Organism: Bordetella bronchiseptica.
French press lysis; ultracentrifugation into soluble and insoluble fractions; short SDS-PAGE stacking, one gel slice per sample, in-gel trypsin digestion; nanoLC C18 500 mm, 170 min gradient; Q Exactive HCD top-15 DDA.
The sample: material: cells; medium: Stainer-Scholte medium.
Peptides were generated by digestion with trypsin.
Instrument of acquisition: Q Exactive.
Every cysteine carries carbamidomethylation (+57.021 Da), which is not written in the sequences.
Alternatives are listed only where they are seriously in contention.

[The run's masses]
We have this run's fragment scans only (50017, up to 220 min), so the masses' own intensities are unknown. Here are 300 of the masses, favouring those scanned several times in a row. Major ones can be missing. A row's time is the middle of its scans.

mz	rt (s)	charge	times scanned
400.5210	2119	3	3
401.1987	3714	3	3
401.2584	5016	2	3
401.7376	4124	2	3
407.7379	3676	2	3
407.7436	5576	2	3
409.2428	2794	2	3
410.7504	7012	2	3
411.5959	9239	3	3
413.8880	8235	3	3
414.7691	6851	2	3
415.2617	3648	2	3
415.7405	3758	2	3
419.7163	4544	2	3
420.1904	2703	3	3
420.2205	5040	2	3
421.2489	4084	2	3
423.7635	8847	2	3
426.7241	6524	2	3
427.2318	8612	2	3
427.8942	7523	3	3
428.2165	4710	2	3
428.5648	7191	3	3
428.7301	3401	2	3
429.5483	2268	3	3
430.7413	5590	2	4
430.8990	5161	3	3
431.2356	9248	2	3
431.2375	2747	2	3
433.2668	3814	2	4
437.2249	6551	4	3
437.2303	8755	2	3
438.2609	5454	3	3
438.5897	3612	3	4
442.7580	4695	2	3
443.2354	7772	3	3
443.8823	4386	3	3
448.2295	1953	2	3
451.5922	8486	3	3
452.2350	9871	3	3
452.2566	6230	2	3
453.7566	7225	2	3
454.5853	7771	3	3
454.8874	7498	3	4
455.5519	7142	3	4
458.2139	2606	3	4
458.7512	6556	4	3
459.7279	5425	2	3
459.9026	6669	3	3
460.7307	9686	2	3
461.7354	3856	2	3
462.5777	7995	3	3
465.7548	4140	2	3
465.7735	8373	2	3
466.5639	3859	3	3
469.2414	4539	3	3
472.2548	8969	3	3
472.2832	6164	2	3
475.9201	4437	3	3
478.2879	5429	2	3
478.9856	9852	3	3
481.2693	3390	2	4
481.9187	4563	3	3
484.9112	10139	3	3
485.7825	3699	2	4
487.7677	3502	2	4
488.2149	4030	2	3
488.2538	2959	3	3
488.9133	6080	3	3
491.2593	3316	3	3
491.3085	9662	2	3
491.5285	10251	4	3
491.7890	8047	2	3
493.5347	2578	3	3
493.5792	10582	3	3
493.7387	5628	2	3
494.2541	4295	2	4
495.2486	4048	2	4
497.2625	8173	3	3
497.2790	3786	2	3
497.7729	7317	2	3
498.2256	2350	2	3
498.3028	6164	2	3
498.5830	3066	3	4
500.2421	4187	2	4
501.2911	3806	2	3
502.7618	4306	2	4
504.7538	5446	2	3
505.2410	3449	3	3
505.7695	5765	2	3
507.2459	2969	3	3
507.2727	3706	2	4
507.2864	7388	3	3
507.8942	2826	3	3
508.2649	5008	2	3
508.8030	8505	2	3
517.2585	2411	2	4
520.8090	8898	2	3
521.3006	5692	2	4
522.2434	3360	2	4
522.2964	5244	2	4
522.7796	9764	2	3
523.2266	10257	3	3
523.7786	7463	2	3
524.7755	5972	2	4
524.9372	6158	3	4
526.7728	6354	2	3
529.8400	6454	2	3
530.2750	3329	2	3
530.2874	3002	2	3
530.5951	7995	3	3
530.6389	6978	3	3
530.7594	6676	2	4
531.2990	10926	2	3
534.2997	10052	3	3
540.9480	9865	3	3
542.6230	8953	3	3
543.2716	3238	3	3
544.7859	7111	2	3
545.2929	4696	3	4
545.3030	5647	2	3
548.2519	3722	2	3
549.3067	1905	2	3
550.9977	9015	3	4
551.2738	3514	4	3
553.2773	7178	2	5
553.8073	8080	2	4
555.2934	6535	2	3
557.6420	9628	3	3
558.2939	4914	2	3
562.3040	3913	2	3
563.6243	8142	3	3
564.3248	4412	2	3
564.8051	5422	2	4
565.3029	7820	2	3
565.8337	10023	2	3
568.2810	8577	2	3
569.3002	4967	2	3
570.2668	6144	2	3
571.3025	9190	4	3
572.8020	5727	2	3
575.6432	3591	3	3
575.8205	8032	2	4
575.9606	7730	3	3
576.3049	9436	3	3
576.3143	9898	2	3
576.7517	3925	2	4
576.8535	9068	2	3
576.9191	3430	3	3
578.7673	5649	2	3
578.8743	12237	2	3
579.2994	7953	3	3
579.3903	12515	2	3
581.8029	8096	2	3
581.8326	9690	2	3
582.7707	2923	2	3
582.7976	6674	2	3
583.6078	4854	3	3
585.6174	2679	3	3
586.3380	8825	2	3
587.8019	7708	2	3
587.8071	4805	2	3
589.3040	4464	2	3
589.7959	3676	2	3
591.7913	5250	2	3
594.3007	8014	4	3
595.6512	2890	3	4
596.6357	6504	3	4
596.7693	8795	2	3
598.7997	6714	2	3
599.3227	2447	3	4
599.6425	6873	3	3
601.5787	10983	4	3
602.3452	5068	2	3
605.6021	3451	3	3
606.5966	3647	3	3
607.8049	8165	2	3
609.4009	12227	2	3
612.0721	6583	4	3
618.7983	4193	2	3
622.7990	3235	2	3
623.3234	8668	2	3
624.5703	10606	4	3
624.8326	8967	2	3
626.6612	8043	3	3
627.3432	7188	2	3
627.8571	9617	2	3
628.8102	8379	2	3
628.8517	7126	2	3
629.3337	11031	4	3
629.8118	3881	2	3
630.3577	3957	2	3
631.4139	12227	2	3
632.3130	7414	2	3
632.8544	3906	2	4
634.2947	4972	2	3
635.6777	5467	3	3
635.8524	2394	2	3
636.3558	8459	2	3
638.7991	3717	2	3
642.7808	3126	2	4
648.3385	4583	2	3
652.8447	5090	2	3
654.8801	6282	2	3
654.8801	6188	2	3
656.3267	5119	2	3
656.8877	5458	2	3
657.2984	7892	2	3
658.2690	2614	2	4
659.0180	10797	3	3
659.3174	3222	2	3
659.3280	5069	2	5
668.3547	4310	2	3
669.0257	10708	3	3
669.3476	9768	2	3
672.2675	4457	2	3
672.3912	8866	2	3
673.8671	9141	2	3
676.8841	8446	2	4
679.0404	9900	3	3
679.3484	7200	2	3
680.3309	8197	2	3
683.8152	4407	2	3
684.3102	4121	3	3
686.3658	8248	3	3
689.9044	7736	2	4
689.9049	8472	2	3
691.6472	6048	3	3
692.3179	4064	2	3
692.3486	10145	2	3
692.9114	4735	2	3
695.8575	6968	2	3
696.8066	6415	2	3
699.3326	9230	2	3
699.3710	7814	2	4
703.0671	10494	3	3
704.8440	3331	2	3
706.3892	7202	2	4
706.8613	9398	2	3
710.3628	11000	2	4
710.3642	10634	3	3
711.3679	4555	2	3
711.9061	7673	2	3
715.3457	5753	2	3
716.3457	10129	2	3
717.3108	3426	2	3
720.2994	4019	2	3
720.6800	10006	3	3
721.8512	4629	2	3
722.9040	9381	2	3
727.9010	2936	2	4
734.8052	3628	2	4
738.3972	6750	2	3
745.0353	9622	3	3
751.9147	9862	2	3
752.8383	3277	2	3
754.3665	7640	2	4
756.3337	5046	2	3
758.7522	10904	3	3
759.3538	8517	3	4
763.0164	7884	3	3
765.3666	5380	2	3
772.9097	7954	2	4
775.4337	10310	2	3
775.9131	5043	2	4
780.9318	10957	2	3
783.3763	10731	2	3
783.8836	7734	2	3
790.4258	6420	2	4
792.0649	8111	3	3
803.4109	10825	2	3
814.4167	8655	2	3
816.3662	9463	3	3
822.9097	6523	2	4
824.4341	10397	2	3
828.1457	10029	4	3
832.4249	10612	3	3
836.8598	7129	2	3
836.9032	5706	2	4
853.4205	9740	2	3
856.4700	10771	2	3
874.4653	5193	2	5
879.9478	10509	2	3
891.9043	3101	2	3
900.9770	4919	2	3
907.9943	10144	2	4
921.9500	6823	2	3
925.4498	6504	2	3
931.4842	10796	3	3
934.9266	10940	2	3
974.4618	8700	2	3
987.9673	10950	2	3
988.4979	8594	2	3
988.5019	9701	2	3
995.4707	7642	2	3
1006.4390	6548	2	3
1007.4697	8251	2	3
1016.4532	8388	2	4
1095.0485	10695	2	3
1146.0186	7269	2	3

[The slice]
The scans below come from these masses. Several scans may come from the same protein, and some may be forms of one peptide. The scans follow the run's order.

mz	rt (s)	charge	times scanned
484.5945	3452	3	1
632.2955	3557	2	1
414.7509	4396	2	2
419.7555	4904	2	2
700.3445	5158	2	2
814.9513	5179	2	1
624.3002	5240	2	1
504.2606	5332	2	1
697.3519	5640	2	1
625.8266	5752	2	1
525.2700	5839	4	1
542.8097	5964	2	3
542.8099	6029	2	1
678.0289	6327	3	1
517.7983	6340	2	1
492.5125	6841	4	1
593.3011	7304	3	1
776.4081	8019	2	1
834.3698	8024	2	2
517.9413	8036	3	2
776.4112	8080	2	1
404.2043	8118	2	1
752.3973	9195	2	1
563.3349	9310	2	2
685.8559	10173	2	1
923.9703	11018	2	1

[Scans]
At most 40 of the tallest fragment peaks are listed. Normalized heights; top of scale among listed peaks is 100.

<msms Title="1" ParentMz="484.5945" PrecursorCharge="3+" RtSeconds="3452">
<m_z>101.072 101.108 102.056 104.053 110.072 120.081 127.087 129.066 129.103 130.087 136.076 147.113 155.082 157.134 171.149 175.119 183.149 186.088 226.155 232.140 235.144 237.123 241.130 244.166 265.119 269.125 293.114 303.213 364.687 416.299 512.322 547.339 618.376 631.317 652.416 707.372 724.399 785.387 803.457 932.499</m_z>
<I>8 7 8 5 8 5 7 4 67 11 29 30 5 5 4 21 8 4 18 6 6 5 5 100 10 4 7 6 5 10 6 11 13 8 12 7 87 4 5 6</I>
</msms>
Possible peptides:
1) KVYEEGQAMLKR (0.99)
Protein: Methionine synthase (metH, A0ABR4RHF8)
Explained peaks:
m/z 101.07: Q immonium
m/z 101.11: a1
m/z 102.06: E immonium
m/z 104.05: M immonium
m/z 136.08: Y immonium
m/z 175.12: y1
m/z 303.21: y2
m/z 416.30: y3
m/z 547.34: y4
m/z 618.38: y5
m/z 803.46: y7
m/z 932.50: y8

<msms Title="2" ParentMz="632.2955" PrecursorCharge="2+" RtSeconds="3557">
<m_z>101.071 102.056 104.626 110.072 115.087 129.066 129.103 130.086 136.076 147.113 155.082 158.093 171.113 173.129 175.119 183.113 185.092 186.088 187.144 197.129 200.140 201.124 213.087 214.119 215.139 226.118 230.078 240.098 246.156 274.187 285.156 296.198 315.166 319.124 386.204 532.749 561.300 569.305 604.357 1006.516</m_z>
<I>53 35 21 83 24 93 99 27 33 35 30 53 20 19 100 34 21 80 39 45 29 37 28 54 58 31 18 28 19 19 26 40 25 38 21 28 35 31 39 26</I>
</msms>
Possible peptides:
1) GAAPDTM[+15.9949]GATLDK (0.90)
Protein: UDP-N-acetylglucosamine 1-carboxyvinyltransferase (murA, Q7WDY6)
Explained peaks:
m/z 101.07: a2
m/z 129.07: b2
m/z 129.10: y1-H2O
m/z 130.09: y1-NH3
m/z 147.11: y1
m/z 532.75: y10(2+)

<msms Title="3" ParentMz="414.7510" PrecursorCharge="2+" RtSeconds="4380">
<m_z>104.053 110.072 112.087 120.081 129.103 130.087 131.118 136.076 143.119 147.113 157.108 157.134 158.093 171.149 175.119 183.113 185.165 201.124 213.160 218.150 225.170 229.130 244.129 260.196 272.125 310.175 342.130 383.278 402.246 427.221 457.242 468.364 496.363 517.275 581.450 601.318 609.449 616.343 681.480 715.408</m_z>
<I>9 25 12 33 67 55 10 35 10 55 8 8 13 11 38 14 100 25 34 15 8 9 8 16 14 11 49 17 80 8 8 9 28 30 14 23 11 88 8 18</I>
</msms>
Possible peptides:
1) IVVDGVAR (0.99)
Protein: UDP-N-acetylglucosamine 1-carboxyvinyltransferase (murA, Q7WDY6)
Explained peaks:
m/z 112.09: R-NH3 immonium
m/z 157.11: y1-H2O
m/z 158.09: y1-NH3
m/z 175.12: y1
m/z 185.17: a2
m/z 213.16: b2
m/z 229.13: y2-NH3
m/z 272.13: internal VDG
m/z 402.25: y4
m/z 517.28: y5
m/z 616.34: y6
m/z 715.41: y7

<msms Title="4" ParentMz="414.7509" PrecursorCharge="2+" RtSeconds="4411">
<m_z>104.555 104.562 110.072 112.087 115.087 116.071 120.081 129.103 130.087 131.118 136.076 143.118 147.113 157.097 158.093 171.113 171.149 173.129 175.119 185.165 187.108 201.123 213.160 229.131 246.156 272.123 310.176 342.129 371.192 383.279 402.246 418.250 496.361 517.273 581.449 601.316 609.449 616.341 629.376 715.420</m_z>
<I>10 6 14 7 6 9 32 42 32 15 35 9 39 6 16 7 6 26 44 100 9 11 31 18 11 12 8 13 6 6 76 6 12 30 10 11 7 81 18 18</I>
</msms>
The same precursor as scan 3. Recurring here: scan 3's b2, y1, y4, y5 and y6.
Possible peptides:
1) IVVDGVAR (0.99)
Protein: UDP-N-acetylglucosamine 1-carboxyvinyltransferase (murA, Q7WDY6)
Explained peaks:
m/z 112.09: R-NH3 immonium
m/z 129.10: internal GV-CO
m/z 143.12: internal VA-CO
m/z 157.10: internal GV
m/z 158.09: y1-NH3
m/z 171.11: internal VA
m/z 175.12: y1
m/z 185.17: a2
m/z 213.16: b2
m/z 229.13: y2-NH3
m/z 246.16: y2
m/z 272.12: internal VDG
m/z 371.19: internal VVDG
m/z 402.25: y4
m/z 517.27: y5
m/z 616.34: y6

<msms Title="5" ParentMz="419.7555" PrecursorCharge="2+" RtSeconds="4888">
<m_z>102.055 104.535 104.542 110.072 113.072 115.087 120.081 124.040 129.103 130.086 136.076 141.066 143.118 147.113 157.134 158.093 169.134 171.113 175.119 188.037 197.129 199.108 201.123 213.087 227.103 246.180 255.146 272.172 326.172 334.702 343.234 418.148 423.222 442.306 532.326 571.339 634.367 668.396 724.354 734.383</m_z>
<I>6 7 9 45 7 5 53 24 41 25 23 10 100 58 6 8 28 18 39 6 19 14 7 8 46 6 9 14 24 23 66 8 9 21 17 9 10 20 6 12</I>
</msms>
Possible peptides:
1) AVPEVPVK (0.99)
Protein: Methionine synthase (metH, A0ABR4RHF8)
Explained peaks:
m/z 102.06: E immonium
m/z 129.10: y1-H2O
m/z 130.09: y1-NH3
m/z 143.12: a2
m/z 147.11: y1
m/z 171.11: b2
m/z 246.18: y2
m/z 326.17: internal VPE
m/z 334.70: y6(2+)
m/z 343.23: y3
m/z 423.22: internal PEVP
m/z 442.31: y4
m/z 571.34: y5
m/z 668.40: y6

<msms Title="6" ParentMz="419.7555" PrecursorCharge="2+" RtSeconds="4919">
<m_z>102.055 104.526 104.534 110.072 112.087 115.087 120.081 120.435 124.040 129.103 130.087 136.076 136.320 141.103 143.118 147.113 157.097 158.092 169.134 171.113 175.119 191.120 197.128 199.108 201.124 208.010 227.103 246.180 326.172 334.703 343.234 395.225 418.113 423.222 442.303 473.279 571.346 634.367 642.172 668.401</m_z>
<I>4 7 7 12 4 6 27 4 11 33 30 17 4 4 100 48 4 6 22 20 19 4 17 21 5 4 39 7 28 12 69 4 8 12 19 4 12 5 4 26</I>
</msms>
Same precursor as scan 5. Recurring here: scan 5's b2, y1, y2, y3, y4, y5, y6 and y6(2+).
Possible peptides:
1) AVPEVPVK (0.99)
Protein: Methionine synthase (metH, A0ABR4RHF8)
Explained peaks:
m/z 102.06: E immonium
m/z 129.10: y1-H2O
m/z 130.09: y1-NH3
m/z 143.12: a2
m/z 147.11: y1
m/z 169.13: internal VP-CO
m/z 171.11: b2
m/z 197.13: internal VP
m/z 199.11: internal PE-CO
m/z 227.10: internal PE
m/z 246.18: y2
m/z 326.17: internal VPE
m/z 334.70: y6(2+)
m/z 343.23: y3
m/z 423.22: internal PEVP
m/z 442.30: y4
m/z 571.35: y5
m/z 668.40: y6

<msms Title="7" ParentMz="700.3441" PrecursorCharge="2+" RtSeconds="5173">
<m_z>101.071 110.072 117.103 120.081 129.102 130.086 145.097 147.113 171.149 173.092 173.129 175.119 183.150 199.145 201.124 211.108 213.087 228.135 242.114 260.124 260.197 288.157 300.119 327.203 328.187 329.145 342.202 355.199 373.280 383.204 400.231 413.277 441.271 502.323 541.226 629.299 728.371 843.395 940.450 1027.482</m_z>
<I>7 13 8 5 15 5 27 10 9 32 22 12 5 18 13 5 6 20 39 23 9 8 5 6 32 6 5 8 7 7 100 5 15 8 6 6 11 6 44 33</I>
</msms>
Possible peptides:
1) TASISPDVNDPGAR (0.99)
Protein: Methionine synthase (metH, A0ABR4RHF8)
Explained peaks:
m/z 145.10: a2
m/z 173.09: b2
m/z 173.13: internal SI-CO
m/z 175.12: y1
m/z 201.12: internal SI
m/z 213.09: internal PD
m/z 242.11: b3-H2O
m/z 260.12: b3
m/z 288.16: internal SIS
m/z 300.12: internal SPD
m/z 329.15: internal DVN
m/z 355.20: b4-H2O
m/z 383.20: y4-NH3
m/z 400.23: y4
m/z 541.23: internal PDVND
m/z 629.30: y6
m/z 728.37: y7
m/z 843.40: y8
m/z 940.45: y9
m/z 1027.48: y10

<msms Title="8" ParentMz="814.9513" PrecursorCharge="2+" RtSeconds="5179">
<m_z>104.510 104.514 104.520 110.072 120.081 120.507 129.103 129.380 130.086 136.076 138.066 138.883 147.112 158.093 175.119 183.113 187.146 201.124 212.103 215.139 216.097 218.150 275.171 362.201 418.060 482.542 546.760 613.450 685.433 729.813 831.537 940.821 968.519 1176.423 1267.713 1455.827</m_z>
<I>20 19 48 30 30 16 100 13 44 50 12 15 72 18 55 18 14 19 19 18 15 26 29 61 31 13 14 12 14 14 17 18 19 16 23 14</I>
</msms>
Possible peptides:
1) ITGGSPLRGEVTVSGAK (0.90)
Protein: UDP-N-acetylglucosamine 1-carboxyvinyltransferase (murA, Q7WDY6)
Explained peaks:
m/z 129.10: y1-H2O
m/z 130.09: y1-NH3
m/z 147.11: y1
m/z 187.15: a2
m/z 201.12: y2-NH3
m/z 215.14: b2
m/z 216.10: internal TGG
m/z 218.15: y2
m/z 275.17: y3
m/z 362.20: y4
m/z 968.52: b10

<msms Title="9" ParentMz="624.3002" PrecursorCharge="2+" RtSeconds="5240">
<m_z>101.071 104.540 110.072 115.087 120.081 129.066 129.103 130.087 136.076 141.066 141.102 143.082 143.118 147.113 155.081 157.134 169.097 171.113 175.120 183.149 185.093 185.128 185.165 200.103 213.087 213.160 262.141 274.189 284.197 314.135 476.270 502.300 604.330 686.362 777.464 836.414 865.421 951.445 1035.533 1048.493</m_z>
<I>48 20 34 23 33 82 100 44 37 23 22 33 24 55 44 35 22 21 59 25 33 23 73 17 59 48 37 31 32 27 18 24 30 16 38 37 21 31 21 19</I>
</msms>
Possible peptides:
1) GAAPDTMGATLDK (0.99)
Protein: UDP-N-acetylglucosamine 1-carboxyvinyltransferase (murA, Q7WDY6)
Explained peaks:
m/z 101.07: a2
m/z 129.07: b2
m/z 129.10: y1-H2O
m/z 130.09: y1-NH3
m/z 147.11: y1
m/z 200.10: b3
m/z 262.14: y2
m/z 314.14: internal PDT
m/z 476.27: y4
m/z 604.33: y6
m/z 836.41: y8
m/z 951.45: y9
m/z 1048.49: y10

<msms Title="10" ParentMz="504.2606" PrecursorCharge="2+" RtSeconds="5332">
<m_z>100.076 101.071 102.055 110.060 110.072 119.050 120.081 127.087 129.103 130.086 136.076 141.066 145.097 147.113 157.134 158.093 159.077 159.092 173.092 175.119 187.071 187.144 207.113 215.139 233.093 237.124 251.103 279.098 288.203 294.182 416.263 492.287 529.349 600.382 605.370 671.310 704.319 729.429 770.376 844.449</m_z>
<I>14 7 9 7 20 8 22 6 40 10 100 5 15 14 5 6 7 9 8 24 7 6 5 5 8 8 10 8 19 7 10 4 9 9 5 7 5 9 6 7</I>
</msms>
Possible peptides:
1) YDEALAVAR (0.99)
Protein: Methionine synthase (metH, A0ABR4RHF8)
Explained peaks:
m/z 102.06: E immonium
m/z 136.08: Y immonium
m/z 158.09: y1-NH3
m/z 175.12: y1
m/z 251.10: a2
m/z 279.10: b2
m/z 416.26: y4
m/z 529.35: y5
m/z 600.38: y6
m/z 729.43: y7
m/z 844.45: y8

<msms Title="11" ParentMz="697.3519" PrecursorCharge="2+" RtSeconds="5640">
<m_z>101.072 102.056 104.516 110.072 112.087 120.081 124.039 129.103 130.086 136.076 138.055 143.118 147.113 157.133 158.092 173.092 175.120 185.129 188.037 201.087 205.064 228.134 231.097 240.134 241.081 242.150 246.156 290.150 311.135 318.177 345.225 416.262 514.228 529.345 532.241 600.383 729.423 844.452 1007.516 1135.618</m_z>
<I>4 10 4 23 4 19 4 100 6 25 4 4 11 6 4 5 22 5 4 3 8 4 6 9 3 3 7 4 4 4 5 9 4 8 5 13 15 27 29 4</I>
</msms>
Relative to scan 10, the neutral mass is about 386.18 Da heavier. Shared peaks include scan 10's y1, y4, y5, y6, y7 and y8.
Possible peptides:
1) EEKYDEALAVAR (0.99)
Protein: Methionine synthase (metH, A0ABR4RHF8)
Explained peaks:
m/z 102.06: a1
m/z 112.09: R-NH3 immonium
m/z 136.08: Y immonium
m/z 157.13: internal AL-CO
m/z 158.09: y1-NH3
m/z 173.09: internal EA-CO
m/z 175.12: y1
m/z 185.13: internal AL
m/z 201.09: internal EA
m/z 231.10: a2
m/z 241.08: b2-H2O
m/z 242.15: internal AVA
m/z 246.16: y2
m/z 345.23: y3
m/z 416.26: y4
m/z 529.35: y5
m/z 532.24: b4-H2O
m/z 600.38: y6
m/z 729.42: y7
m/z 844.45: y8
m/z 1007.52: y9
m/z 1135.62: y10

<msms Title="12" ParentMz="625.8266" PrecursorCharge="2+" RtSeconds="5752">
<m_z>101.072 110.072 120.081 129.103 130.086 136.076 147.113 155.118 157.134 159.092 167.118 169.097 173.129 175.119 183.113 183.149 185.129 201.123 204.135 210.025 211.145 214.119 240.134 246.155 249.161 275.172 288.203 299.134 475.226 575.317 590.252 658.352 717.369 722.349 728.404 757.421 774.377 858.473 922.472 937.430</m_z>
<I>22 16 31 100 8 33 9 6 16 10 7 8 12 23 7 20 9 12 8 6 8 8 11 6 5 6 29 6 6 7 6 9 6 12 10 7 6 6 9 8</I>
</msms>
Possible peptides:
1) LSGATVM[+15.9949]ATDLR (0.99)
Protein: UDP-N-acetylglucosamine 1-carboxyvinyltransferase (murA, Q7WDY6)
Explained peaks:
m/z 173.13: a2
m/z 175.12: y1
m/z 183.11: b2-H2O
m/z 201.12: b2
m/z 240.13: b3-H2O
m/z 288.20: y2
m/z 575.32: y5
m/z 658.35: y6-CH4SO
m/z 722.35: y6
m/z 757.42: y7-CH4SO
m/z 858.47: y8-CH4SO
m/z 922.47: y8

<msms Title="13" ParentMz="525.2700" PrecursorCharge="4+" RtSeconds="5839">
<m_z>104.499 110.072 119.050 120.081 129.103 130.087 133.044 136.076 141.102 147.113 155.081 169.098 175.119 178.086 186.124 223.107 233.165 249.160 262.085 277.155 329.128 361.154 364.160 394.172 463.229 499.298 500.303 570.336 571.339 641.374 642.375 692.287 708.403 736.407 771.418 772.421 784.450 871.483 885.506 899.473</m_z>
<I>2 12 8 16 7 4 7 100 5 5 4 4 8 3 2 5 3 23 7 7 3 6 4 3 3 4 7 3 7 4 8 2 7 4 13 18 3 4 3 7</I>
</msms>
Possible peptides:
1) YSGIRPAPGYPACPEHVVK (0.60)
2) another sequence or form (0.40)
Protein: Methionine synthase (metH, A0ABR4RHF8), if the peptide is right
Explained peaks:
m/z 110.07: H immonium
m/z 129.10: y1-H2O
m/z 130.09: y1-NH3
m/z 133.04: C(cam) immonium
m/z 136.08: Y immonium
m/z 141.10: internal PA-CO
m/z 147.11: y1
m/z 155.08: internal PG
m/z 169.10: internal PA
m/z 223.11: a2
m/z 329.13: internal PAC
m/z 364.16: internal PEH
m/z 463.23: internal PEHV
m/z 692.29: internal PACPEH
m/z 708.40: y6
m/z 871.48: a9
m/z 899.47: b9

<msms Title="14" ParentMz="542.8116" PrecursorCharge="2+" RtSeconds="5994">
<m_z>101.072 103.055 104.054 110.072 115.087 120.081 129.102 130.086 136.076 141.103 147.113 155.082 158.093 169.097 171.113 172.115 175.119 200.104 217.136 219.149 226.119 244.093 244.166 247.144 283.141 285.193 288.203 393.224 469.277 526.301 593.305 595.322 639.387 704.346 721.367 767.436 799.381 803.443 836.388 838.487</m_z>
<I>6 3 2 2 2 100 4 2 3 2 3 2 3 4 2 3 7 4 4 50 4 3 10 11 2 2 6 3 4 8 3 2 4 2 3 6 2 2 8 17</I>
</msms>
Possible peptides:
1) FVAGALGPQPK (0.99)
Protein: Methionine synthase (metH, A0ABR4RHF8)
Explained peaks:
m/z 101.07: Q immonium
m/z 120.08: F immonium
m/z 129.10: y1-H2O
m/z 130.09: y1-NH3
m/z 147.11: y1
m/z 155.08: internal GP
m/z 171.11: internal VA
m/z 200.10: internal AGA
m/z 219.15: a2
m/z 226.12: internal PQ
m/z 244.17: y2
m/z 247.14: b2
m/z 283.14: internal GPQ
m/z 469.28: y4
m/z 526.30: y5
m/z 639.39: y6
m/z 767.44: y8
m/z 838.49: y9
Likely interfering peptide: FVDQAEFAR, 2+, precursor 541.77. Ions: y1 175.12, y3 393.22, y5 593.31, y6 721.37, y7 836.39

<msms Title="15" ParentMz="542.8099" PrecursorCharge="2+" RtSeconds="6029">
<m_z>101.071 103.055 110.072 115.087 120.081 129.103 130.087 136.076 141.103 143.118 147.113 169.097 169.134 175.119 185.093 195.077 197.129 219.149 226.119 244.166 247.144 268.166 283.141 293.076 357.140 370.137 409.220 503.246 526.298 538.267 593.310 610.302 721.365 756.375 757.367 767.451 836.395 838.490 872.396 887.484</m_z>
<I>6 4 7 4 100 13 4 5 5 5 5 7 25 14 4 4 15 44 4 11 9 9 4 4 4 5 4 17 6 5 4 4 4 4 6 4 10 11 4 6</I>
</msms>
The same precursor as scan 14. The peaks in common include that scan's b2, y1, y2, y5, y8 and y9.
Possible peptides:
1) FVAGALGPQPK (0.99)
Protein: Methionine synthase (metH, A0ABR4RHF8)
Explained peaks:
m/z 101.07: Q immonium
m/z 120.08: F immonium
m/z 129.10: y1-H2O
m/z 130.09: y1-NH3
m/z 147.11: y1
m/z 219.15: a2
m/z 226.12: internal PQ
m/z 244.17: y2
m/z 247.14: b2
m/z 268.17: internal LGP
m/z 283.14: internal GPQ
m/z 526.30: y5
m/z 767.45: y8
m/z 838.49: y9

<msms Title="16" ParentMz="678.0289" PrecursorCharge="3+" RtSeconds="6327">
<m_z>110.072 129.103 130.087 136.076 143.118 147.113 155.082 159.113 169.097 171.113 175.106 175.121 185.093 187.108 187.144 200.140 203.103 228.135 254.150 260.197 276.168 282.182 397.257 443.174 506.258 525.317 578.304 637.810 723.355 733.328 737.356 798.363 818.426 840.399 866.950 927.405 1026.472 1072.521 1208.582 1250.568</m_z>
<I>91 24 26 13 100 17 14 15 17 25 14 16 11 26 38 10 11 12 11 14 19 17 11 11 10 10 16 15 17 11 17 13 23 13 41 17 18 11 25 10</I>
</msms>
Possible peptides:
1) VSLPGGCAIGQRPVDQHIK (0.90)
Protein: UDP-N-acetylglucosamine 1-carboxyvinyltransferase (murA, Q7WDY6)
Explained peaks:
m/z 110.07: H immonium
m/z 129.10: y1-H2O
m/z 130.09: y1-NH3
m/z 147.11: y1
m/z 159.11: a2
m/z 169.10: b2-H2O
m/z 187.11: b2
m/z 260.20: y2
m/z 282.18: b3-H2O
m/z 397.26: y3
m/z 443.17: internal PGGCA
m/z 525.32: y4
m/z 578.30: y16(3+)
m/z 818.43: b16(2+)
m/z 866.95: y16(2+)

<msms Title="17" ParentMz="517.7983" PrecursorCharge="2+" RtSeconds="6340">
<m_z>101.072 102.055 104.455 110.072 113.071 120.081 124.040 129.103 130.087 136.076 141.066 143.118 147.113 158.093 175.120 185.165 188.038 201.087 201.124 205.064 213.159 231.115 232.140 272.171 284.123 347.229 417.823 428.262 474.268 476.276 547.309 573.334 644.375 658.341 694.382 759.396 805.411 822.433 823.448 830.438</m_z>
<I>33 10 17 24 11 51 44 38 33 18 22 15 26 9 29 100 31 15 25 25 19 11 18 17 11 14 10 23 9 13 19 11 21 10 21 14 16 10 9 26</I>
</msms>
Possible peptides:
1) LVQFAETVK (0.99)
Protein: Methionine synthase (metH, A0ABR4RHF8)
Explained peaks:
m/z 101.07: Q immonium
m/z 102.06: E immonium
m/z 120.08: F immonium
m/z 129.10: y1-H2O
m/z 130.09: y1-NH3
m/z 147.11: y1
m/z 185.17: a2
m/z 213.16: b2
m/z 347.23: y3
m/z 476.28: y4
m/z 547.31: y5
m/z 694.38: y6
m/z 805.41: y7-NH3
m/z 822.43: y7

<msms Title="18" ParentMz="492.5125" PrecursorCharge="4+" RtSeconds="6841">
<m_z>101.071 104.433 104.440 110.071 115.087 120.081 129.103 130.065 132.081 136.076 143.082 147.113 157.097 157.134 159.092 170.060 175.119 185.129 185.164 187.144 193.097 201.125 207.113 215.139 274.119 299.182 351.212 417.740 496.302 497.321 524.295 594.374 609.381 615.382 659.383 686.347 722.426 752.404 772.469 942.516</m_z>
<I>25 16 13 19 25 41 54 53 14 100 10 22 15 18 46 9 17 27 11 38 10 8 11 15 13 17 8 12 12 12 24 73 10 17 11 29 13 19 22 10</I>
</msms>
Possible peptides:
1) AARPQIDWSGYQPPRPK (0.99)
Protein: Methionine synthase (metH, A0ABR4RHF8)
Explained peaks:
m/z 101.07: Q immonium
m/z 115.09: a2
m/z 129.10: y1-H2O
m/z 136.08: Y immonium
m/z 143.08: b2
m/z 147.11: y1
m/z 159.09: W immonium
m/z 274.12: internal WS
m/z 299.18: b3
m/z 351.21: internal PPR
m/z 496.30: a5
m/z 497.32: y4
m/z 524.30: b5
m/z 594.37: y5
m/z 722.43: y6
m/z 752.40: b7
m/z 942.52: y8

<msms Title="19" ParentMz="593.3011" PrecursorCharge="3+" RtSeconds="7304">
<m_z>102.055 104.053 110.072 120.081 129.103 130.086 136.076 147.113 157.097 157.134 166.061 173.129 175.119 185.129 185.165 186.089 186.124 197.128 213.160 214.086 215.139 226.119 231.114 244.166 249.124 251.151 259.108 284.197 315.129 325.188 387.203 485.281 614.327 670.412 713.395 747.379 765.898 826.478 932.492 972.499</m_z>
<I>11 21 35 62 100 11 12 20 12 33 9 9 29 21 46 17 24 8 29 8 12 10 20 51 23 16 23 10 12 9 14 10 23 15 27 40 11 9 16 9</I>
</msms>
Possible peptides: unassigned

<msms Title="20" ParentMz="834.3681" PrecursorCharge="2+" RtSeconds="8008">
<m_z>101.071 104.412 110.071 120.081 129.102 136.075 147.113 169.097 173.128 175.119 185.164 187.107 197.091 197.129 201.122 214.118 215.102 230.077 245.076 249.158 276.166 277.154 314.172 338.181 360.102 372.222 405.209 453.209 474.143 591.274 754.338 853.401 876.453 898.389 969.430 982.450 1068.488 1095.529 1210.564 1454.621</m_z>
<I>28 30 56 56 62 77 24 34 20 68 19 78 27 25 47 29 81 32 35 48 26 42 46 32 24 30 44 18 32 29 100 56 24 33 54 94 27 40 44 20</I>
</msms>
Possible peptides:
1) VNDEDIEVYADETR (0.90)
Protein: Methionine synthase (metH, A0ABR4RHF8)
Explained peaks:
m/z 136.08: Y immonium
m/z 175.12: y1
m/z 197.09: b2-NH3
m/z 214.12: b2
m/z 276.17: y2
m/z 360.10: internal DED
m/z 405.21: y3
m/z 474.14: internal NDED
m/z 591.27: y5
m/z 754.34: y6
m/z 853.40: y7
m/z 982.45: y8
m/z 1095.53: y9
m/z 1210.56: y10
m/z 1454.62: y12

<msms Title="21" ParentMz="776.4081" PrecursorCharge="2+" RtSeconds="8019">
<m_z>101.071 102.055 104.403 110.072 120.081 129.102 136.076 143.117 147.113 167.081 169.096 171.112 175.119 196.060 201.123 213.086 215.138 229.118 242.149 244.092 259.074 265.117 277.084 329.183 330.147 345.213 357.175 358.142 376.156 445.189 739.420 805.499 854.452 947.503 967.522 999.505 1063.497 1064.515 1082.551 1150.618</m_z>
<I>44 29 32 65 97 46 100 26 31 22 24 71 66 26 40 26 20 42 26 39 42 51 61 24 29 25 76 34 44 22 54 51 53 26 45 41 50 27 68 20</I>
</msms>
Possible peptides:
1) LGADIDIDGHTAVVR (0.99)
Protein: UDP-N-acetylglucosamine 1-carboxyvinyltransferase (murA, Q7WDY6)
Explained peaks:
m/z 110.07: H immonium
m/z 143.12: a2
m/z 171.11: b2
m/z 175.12: y1
m/z 242.15: b3
m/z 244.09: internal GAD
m/z 329.18: a4
m/z 357.18: b4
m/z 739.42: y7
m/z 854.45: y8
m/z 967.52: y9
m/z 1082.55: y10

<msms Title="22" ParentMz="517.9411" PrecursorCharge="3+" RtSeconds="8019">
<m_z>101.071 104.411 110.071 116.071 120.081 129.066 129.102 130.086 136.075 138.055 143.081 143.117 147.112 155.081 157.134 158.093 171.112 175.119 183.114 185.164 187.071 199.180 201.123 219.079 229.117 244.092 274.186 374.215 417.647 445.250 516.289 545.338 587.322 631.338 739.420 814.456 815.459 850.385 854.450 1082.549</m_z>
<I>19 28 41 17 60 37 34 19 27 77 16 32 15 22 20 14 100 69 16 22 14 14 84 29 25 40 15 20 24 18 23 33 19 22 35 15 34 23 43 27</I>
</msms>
Same neutral mass as scan 21, at another charge and at about the same time. The peaks in common include scan 21's b2, y1, y7, y8 and y10.
Possible peptides:
1) LGADIDIDGHTAVVR (0.99)
Protein: UDP-N-acetylglucosamine 1-carboxyvinyltransferase (murA, Q7WDY6)
Explained peaks:
m/z 110.07: H immonium
m/z 143.12: a2
m/z 158.09: y1-NH3
m/z 171.11: b2
m/z 175.12: y1
m/z 244.09: internal GAD
m/z 274.19: y2
m/z 545.34: y5
m/z 739.42: y7
m/z 854.45: y8
m/z 1082.55: y10

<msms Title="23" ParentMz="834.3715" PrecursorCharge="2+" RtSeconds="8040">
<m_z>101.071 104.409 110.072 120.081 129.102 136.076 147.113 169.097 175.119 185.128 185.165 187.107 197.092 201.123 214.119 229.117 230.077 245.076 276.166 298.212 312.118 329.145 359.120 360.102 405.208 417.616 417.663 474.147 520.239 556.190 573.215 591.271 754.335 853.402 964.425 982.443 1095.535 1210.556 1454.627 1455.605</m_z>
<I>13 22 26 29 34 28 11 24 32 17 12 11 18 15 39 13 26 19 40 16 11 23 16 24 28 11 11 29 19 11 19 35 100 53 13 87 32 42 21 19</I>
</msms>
The same precursor as scan 20. Recurring here: scan 20's y3, y5, y6, y7, y8, y9, y10 and y12.
Possible peptides:
1) VNDEDIEVYADETR (0.99)
Protein: Methionine synthase (metH, A0ABR4RHF8)
Explained peaks:
m/z 136.08: Y immonium
m/z 175.12: y1
m/z 197.09: b2-NH3
m/z 201.12: internal DI-CO
m/z 214.12: b2
m/z 229.12: internal DI
m/z 230.08: internal ND
m/z 245.08: internal DE
m/z 276.17: y2
m/z 312.12: b3-NH3
m/z 329.15: b3
m/z 359.12: internal NDE
m/z 360.10: internal DED
m/z 405.21: y3
m/z 474.15: internal NDED
m/z 520.24: y4
m/z 556.19: b5-NH3
m/z 573.22: b5
m/z 591.27: y5
m/z 754.34: y6
m/z 853.40: y7
m/z 982.44: y8
m/z 1095.54: y9
m/z 1210.56: y10
m/z 1454.63: y12

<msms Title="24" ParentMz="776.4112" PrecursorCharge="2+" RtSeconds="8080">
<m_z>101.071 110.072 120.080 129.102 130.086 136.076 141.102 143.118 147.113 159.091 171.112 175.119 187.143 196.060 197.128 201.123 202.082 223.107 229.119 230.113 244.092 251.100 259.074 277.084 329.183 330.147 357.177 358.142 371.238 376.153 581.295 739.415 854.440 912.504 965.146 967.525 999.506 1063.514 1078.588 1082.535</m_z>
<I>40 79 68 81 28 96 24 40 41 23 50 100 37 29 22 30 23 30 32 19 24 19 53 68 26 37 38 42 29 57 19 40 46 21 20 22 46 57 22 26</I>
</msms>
The same precursor as scan 21. The peaks in common include scan 21's b2, b4, y1, y7, y8 and y9.
Possible peptides:
1) LGADIDIDGHTAVVR (0.90)
Protein: UDP-N-acetylglucosamine 1-carboxyvinyltransferase (murA, Q7WDY6)
Explained peaks:
m/z 110.07: H immonium
m/z 143.12: a2
m/z 171.11: b2
m/z 175.12: y1
m/z 244.09: internal GAD
m/z 329.18: a4
m/z 357.18: b4
m/z 739.42: y7
m/z 854.44: y8
m/z 967.53: y9

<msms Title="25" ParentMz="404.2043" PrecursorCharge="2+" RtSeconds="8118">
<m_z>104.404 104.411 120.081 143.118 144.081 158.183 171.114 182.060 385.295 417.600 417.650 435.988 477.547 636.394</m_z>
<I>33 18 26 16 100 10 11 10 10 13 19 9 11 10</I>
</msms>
Possible peptides: unknown

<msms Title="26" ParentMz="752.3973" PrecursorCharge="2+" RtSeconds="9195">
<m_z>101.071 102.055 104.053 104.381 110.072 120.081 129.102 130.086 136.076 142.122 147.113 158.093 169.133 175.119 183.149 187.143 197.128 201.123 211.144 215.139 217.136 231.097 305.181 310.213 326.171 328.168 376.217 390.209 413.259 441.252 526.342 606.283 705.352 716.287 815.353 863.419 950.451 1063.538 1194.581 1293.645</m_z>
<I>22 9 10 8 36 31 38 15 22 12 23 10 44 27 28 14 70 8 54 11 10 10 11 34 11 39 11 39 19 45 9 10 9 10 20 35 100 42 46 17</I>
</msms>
Possible peptides:
1) LPVMISGTVTDASGR (0.99)
Protein: Methionine synthase (metH, A0ABR4RHF8)
Explained peaks:
m/z 104.05: M immonium
m/z 158.09: y1-NH3
m/z 169.13: internal PV-CO
m/z 175.12: y1
m/z 183.15: a2
m/z 197.13: internal PV
m/z 201.12: internal IS
m/z 211.14: b2
m/z 310.21: b3
m/z 328.17: internal PVM
m/z 390.21: y4
m/z 413.26: a4
m/z 441.25: b4
m/z 606.28: y6
m/z 705.35: y7
m/z 863.42: y9
m/z 950.45: y10
m/z 1063.54: y11
m/z 1194.58: y12
m/z 1293.65: y13

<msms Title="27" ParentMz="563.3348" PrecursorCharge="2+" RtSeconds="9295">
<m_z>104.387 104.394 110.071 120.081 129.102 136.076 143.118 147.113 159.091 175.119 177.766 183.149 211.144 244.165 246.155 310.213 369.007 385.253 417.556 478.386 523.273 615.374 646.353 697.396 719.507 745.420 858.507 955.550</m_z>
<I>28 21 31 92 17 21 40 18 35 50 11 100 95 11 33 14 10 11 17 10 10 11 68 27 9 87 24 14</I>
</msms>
Possible peptides:
1) AVPLVSLAEAR (0.99)
Protein: Methionine synthase (metH, A0ABR4RHF8)
Explained peaks:
m/z 143.12: a2
m/z 175.12: y1
m/z 246.16: y2
m/z 310.21: internal VPL
m/z 646.35: y6
m/z 745.42: y7
m/z 858.51: y8
m/z 955.55: y9

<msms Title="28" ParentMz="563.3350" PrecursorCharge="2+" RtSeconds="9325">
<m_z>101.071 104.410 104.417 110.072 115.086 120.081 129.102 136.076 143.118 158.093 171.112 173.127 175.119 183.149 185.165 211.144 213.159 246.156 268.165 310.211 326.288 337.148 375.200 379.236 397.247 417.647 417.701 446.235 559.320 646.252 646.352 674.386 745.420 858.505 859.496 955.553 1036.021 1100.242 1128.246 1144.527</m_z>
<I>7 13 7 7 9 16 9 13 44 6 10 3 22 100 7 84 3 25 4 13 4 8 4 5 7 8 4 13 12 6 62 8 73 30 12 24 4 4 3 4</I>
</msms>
Same precursor as scan 27. Recurring here: scan 27's y1, y2, y6, y7, y8 and y9.
Possible peptides:
1) AVPLVSLAEAR (0.99)
Protein: Methionine synthase (metH, A0ABR4RHF8)
Explained peaks:
m/z 143.12: a2
m/z 158.09: y1-NH3
m/z 171.11: b2
m/z 175.12: y1
m/z 183.15: internal PL-CO
m/z 185.17: internal LV-CO
m/z 211.14: internal PL
m/z 213.16: internal LV
m/z 246.16: y2
m/z 268.17: b3
m/z 310.21: internal VPL
m/z 375.20: y3
m/z 397.25: internal PLVS
m/z 446.24: y4
m/z 559.32: y5
m/z 646.35: y6
m/z 745.42: y7
m/z 858.51: y8
m/z 955.55: y9

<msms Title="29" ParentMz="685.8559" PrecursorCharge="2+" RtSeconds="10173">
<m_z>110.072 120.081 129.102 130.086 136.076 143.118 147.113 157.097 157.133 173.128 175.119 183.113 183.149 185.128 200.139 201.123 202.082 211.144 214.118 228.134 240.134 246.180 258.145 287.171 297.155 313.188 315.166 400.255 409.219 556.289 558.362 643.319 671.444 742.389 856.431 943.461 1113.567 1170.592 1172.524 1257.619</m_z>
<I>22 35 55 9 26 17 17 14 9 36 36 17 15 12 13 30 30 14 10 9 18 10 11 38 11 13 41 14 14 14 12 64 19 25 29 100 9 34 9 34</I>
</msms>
Possible peptides:
1) ISGGISNVSFSFR (0.99)
Protein: Methionine synthase (metH, A0ABR4RHF8)
Explained peaks:
m/z 120.08: F immonium
m/z 173.13: a2
m/z 175.12: y1
m/z 183.11: b2-H2O
m/z 201.12: b2
m/z 202.08: internal SN
m/z 214.12: internal NV
m/z 228.13: internal GGI
m/z 240.13: b3-H2O
m/z 258.15: b3
m/z 287.17: a4
m/z 297.16: b4-H2O
m/z 315.17: b4
m/z 409.22: y3
m/z 556.29: y4
m/z 643.32: y5
m/z 742.39: y6
m/z 856.43: y7
m/z 943.46: y8
m/z 1113.57: y10
m/z 1170.59: y11
m/z 1257.62: y12

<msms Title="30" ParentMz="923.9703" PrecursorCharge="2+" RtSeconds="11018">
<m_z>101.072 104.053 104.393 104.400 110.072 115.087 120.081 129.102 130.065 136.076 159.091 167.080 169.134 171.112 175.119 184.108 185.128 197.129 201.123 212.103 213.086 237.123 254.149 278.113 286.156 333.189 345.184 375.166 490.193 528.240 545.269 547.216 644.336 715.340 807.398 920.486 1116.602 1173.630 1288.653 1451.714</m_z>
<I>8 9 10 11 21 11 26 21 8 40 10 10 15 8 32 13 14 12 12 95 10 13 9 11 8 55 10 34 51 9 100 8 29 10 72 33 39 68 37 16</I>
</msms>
Possible peptides:
1) IAPNYDGPVIYVPDASR (0.99)
Protein: Methionine synthase (metH, A0ABR4RHF8)
Explained peaks:
m/z 136.08: Y immonium
m/z 169.13: internal PV-CO
m/z 175.12: y1
m/z 184.11: internal PN-CO
m/z 185.13: b2
m/z 197.13: internal PV
m/z 212.10: internal PN
m/z 213.09: internal PD
m/z 254.15: internal GPV
m/z 278.11: internal NY
m/z 333.19: y3
m/z 375.17: internal PNY
m/z 490.19: internal PNYD
m/z 528.24: y5-NH3
m/z 545.27: y5
m/z 547.22: internal PNYDG
m/z 644.34: y6
m/z 807.40: y7
m/z 920.49: y8
m/z 1116.60: y10
m/z 1173.63: y11
m/z 1288.65: y12
m/z 1451.71: y13

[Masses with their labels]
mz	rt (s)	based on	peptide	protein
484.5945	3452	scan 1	KVYEEGQAMLKR	metH
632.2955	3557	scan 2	GAAPDTM[+15.9949]GATLDK	murA
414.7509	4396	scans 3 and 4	IVVDGVAR	murA
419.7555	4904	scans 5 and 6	AVPEVPVK	metH
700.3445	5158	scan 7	TASISPDVNDPGAR	metH
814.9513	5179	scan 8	ITGGSPLRGEVTVSGAK	murA
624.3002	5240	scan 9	GAAPDTMGATLDK	murA
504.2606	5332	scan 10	YDEALAVAR	metH
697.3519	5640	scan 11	EEKYDEALAVAR	metH
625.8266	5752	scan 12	LSGATVM[+15.9949]ATDLR	murA
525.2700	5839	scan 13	YSGIRPAPGYPACPEHVVK (uncertain)	metH, if the peptide is right
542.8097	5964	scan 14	FVAGALGPQPK	metH
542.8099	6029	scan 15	FVAGALGPQPK	metH
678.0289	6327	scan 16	VSLPGGCAIGQRPVDQHIK	murA
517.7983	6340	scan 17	LVQFAETVK	metH
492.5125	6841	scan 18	AARPQIDWSGYQPPRPK	metH
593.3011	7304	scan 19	unknown	-
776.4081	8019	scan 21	LGADIDIDGHTAVVR	murA
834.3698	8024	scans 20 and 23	VNDEDIEVYADETR	metH
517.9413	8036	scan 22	LGADIDIDGHTAVVR	murA
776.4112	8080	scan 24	LGADIDIDGHTAVVR	murA
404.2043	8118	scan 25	unknown	-
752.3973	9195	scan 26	LPVMISGTVTDASGR	metH
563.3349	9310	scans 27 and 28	AVPLVSLAEAR	metH
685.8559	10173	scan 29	ISGGISNVSFSFR	metH
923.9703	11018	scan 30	IAPNYDGPVIYVPDASR	metH

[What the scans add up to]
- Scans 1, 5, 6, 7, 10, 11, 14, 15, 17, 18, 20, 23, 26, 27, 28, 29 and 30: 13 peptides of Methionine synthase (metH, A0ABR4RHF8). These scans cover residues 137-161, 216-230, 343-350, 388-399, 569-581, 653-661, 880-896, 932-959, 1008-1019 and 1040-1053 of its 1257 residues. Scan 13 may belong here too.
- Scans 2, 3, 4, 8, 9, 12, 16, 21, 22 and 24: 6 peptides of UDP-N-acetylglucosamine 1-carboxyvinyltransferase (murA, Q7WDY6). These scans cover residues 6-22, 111-129, 214-221, 254-266, 341-355 and 360-371 of its 422 residues.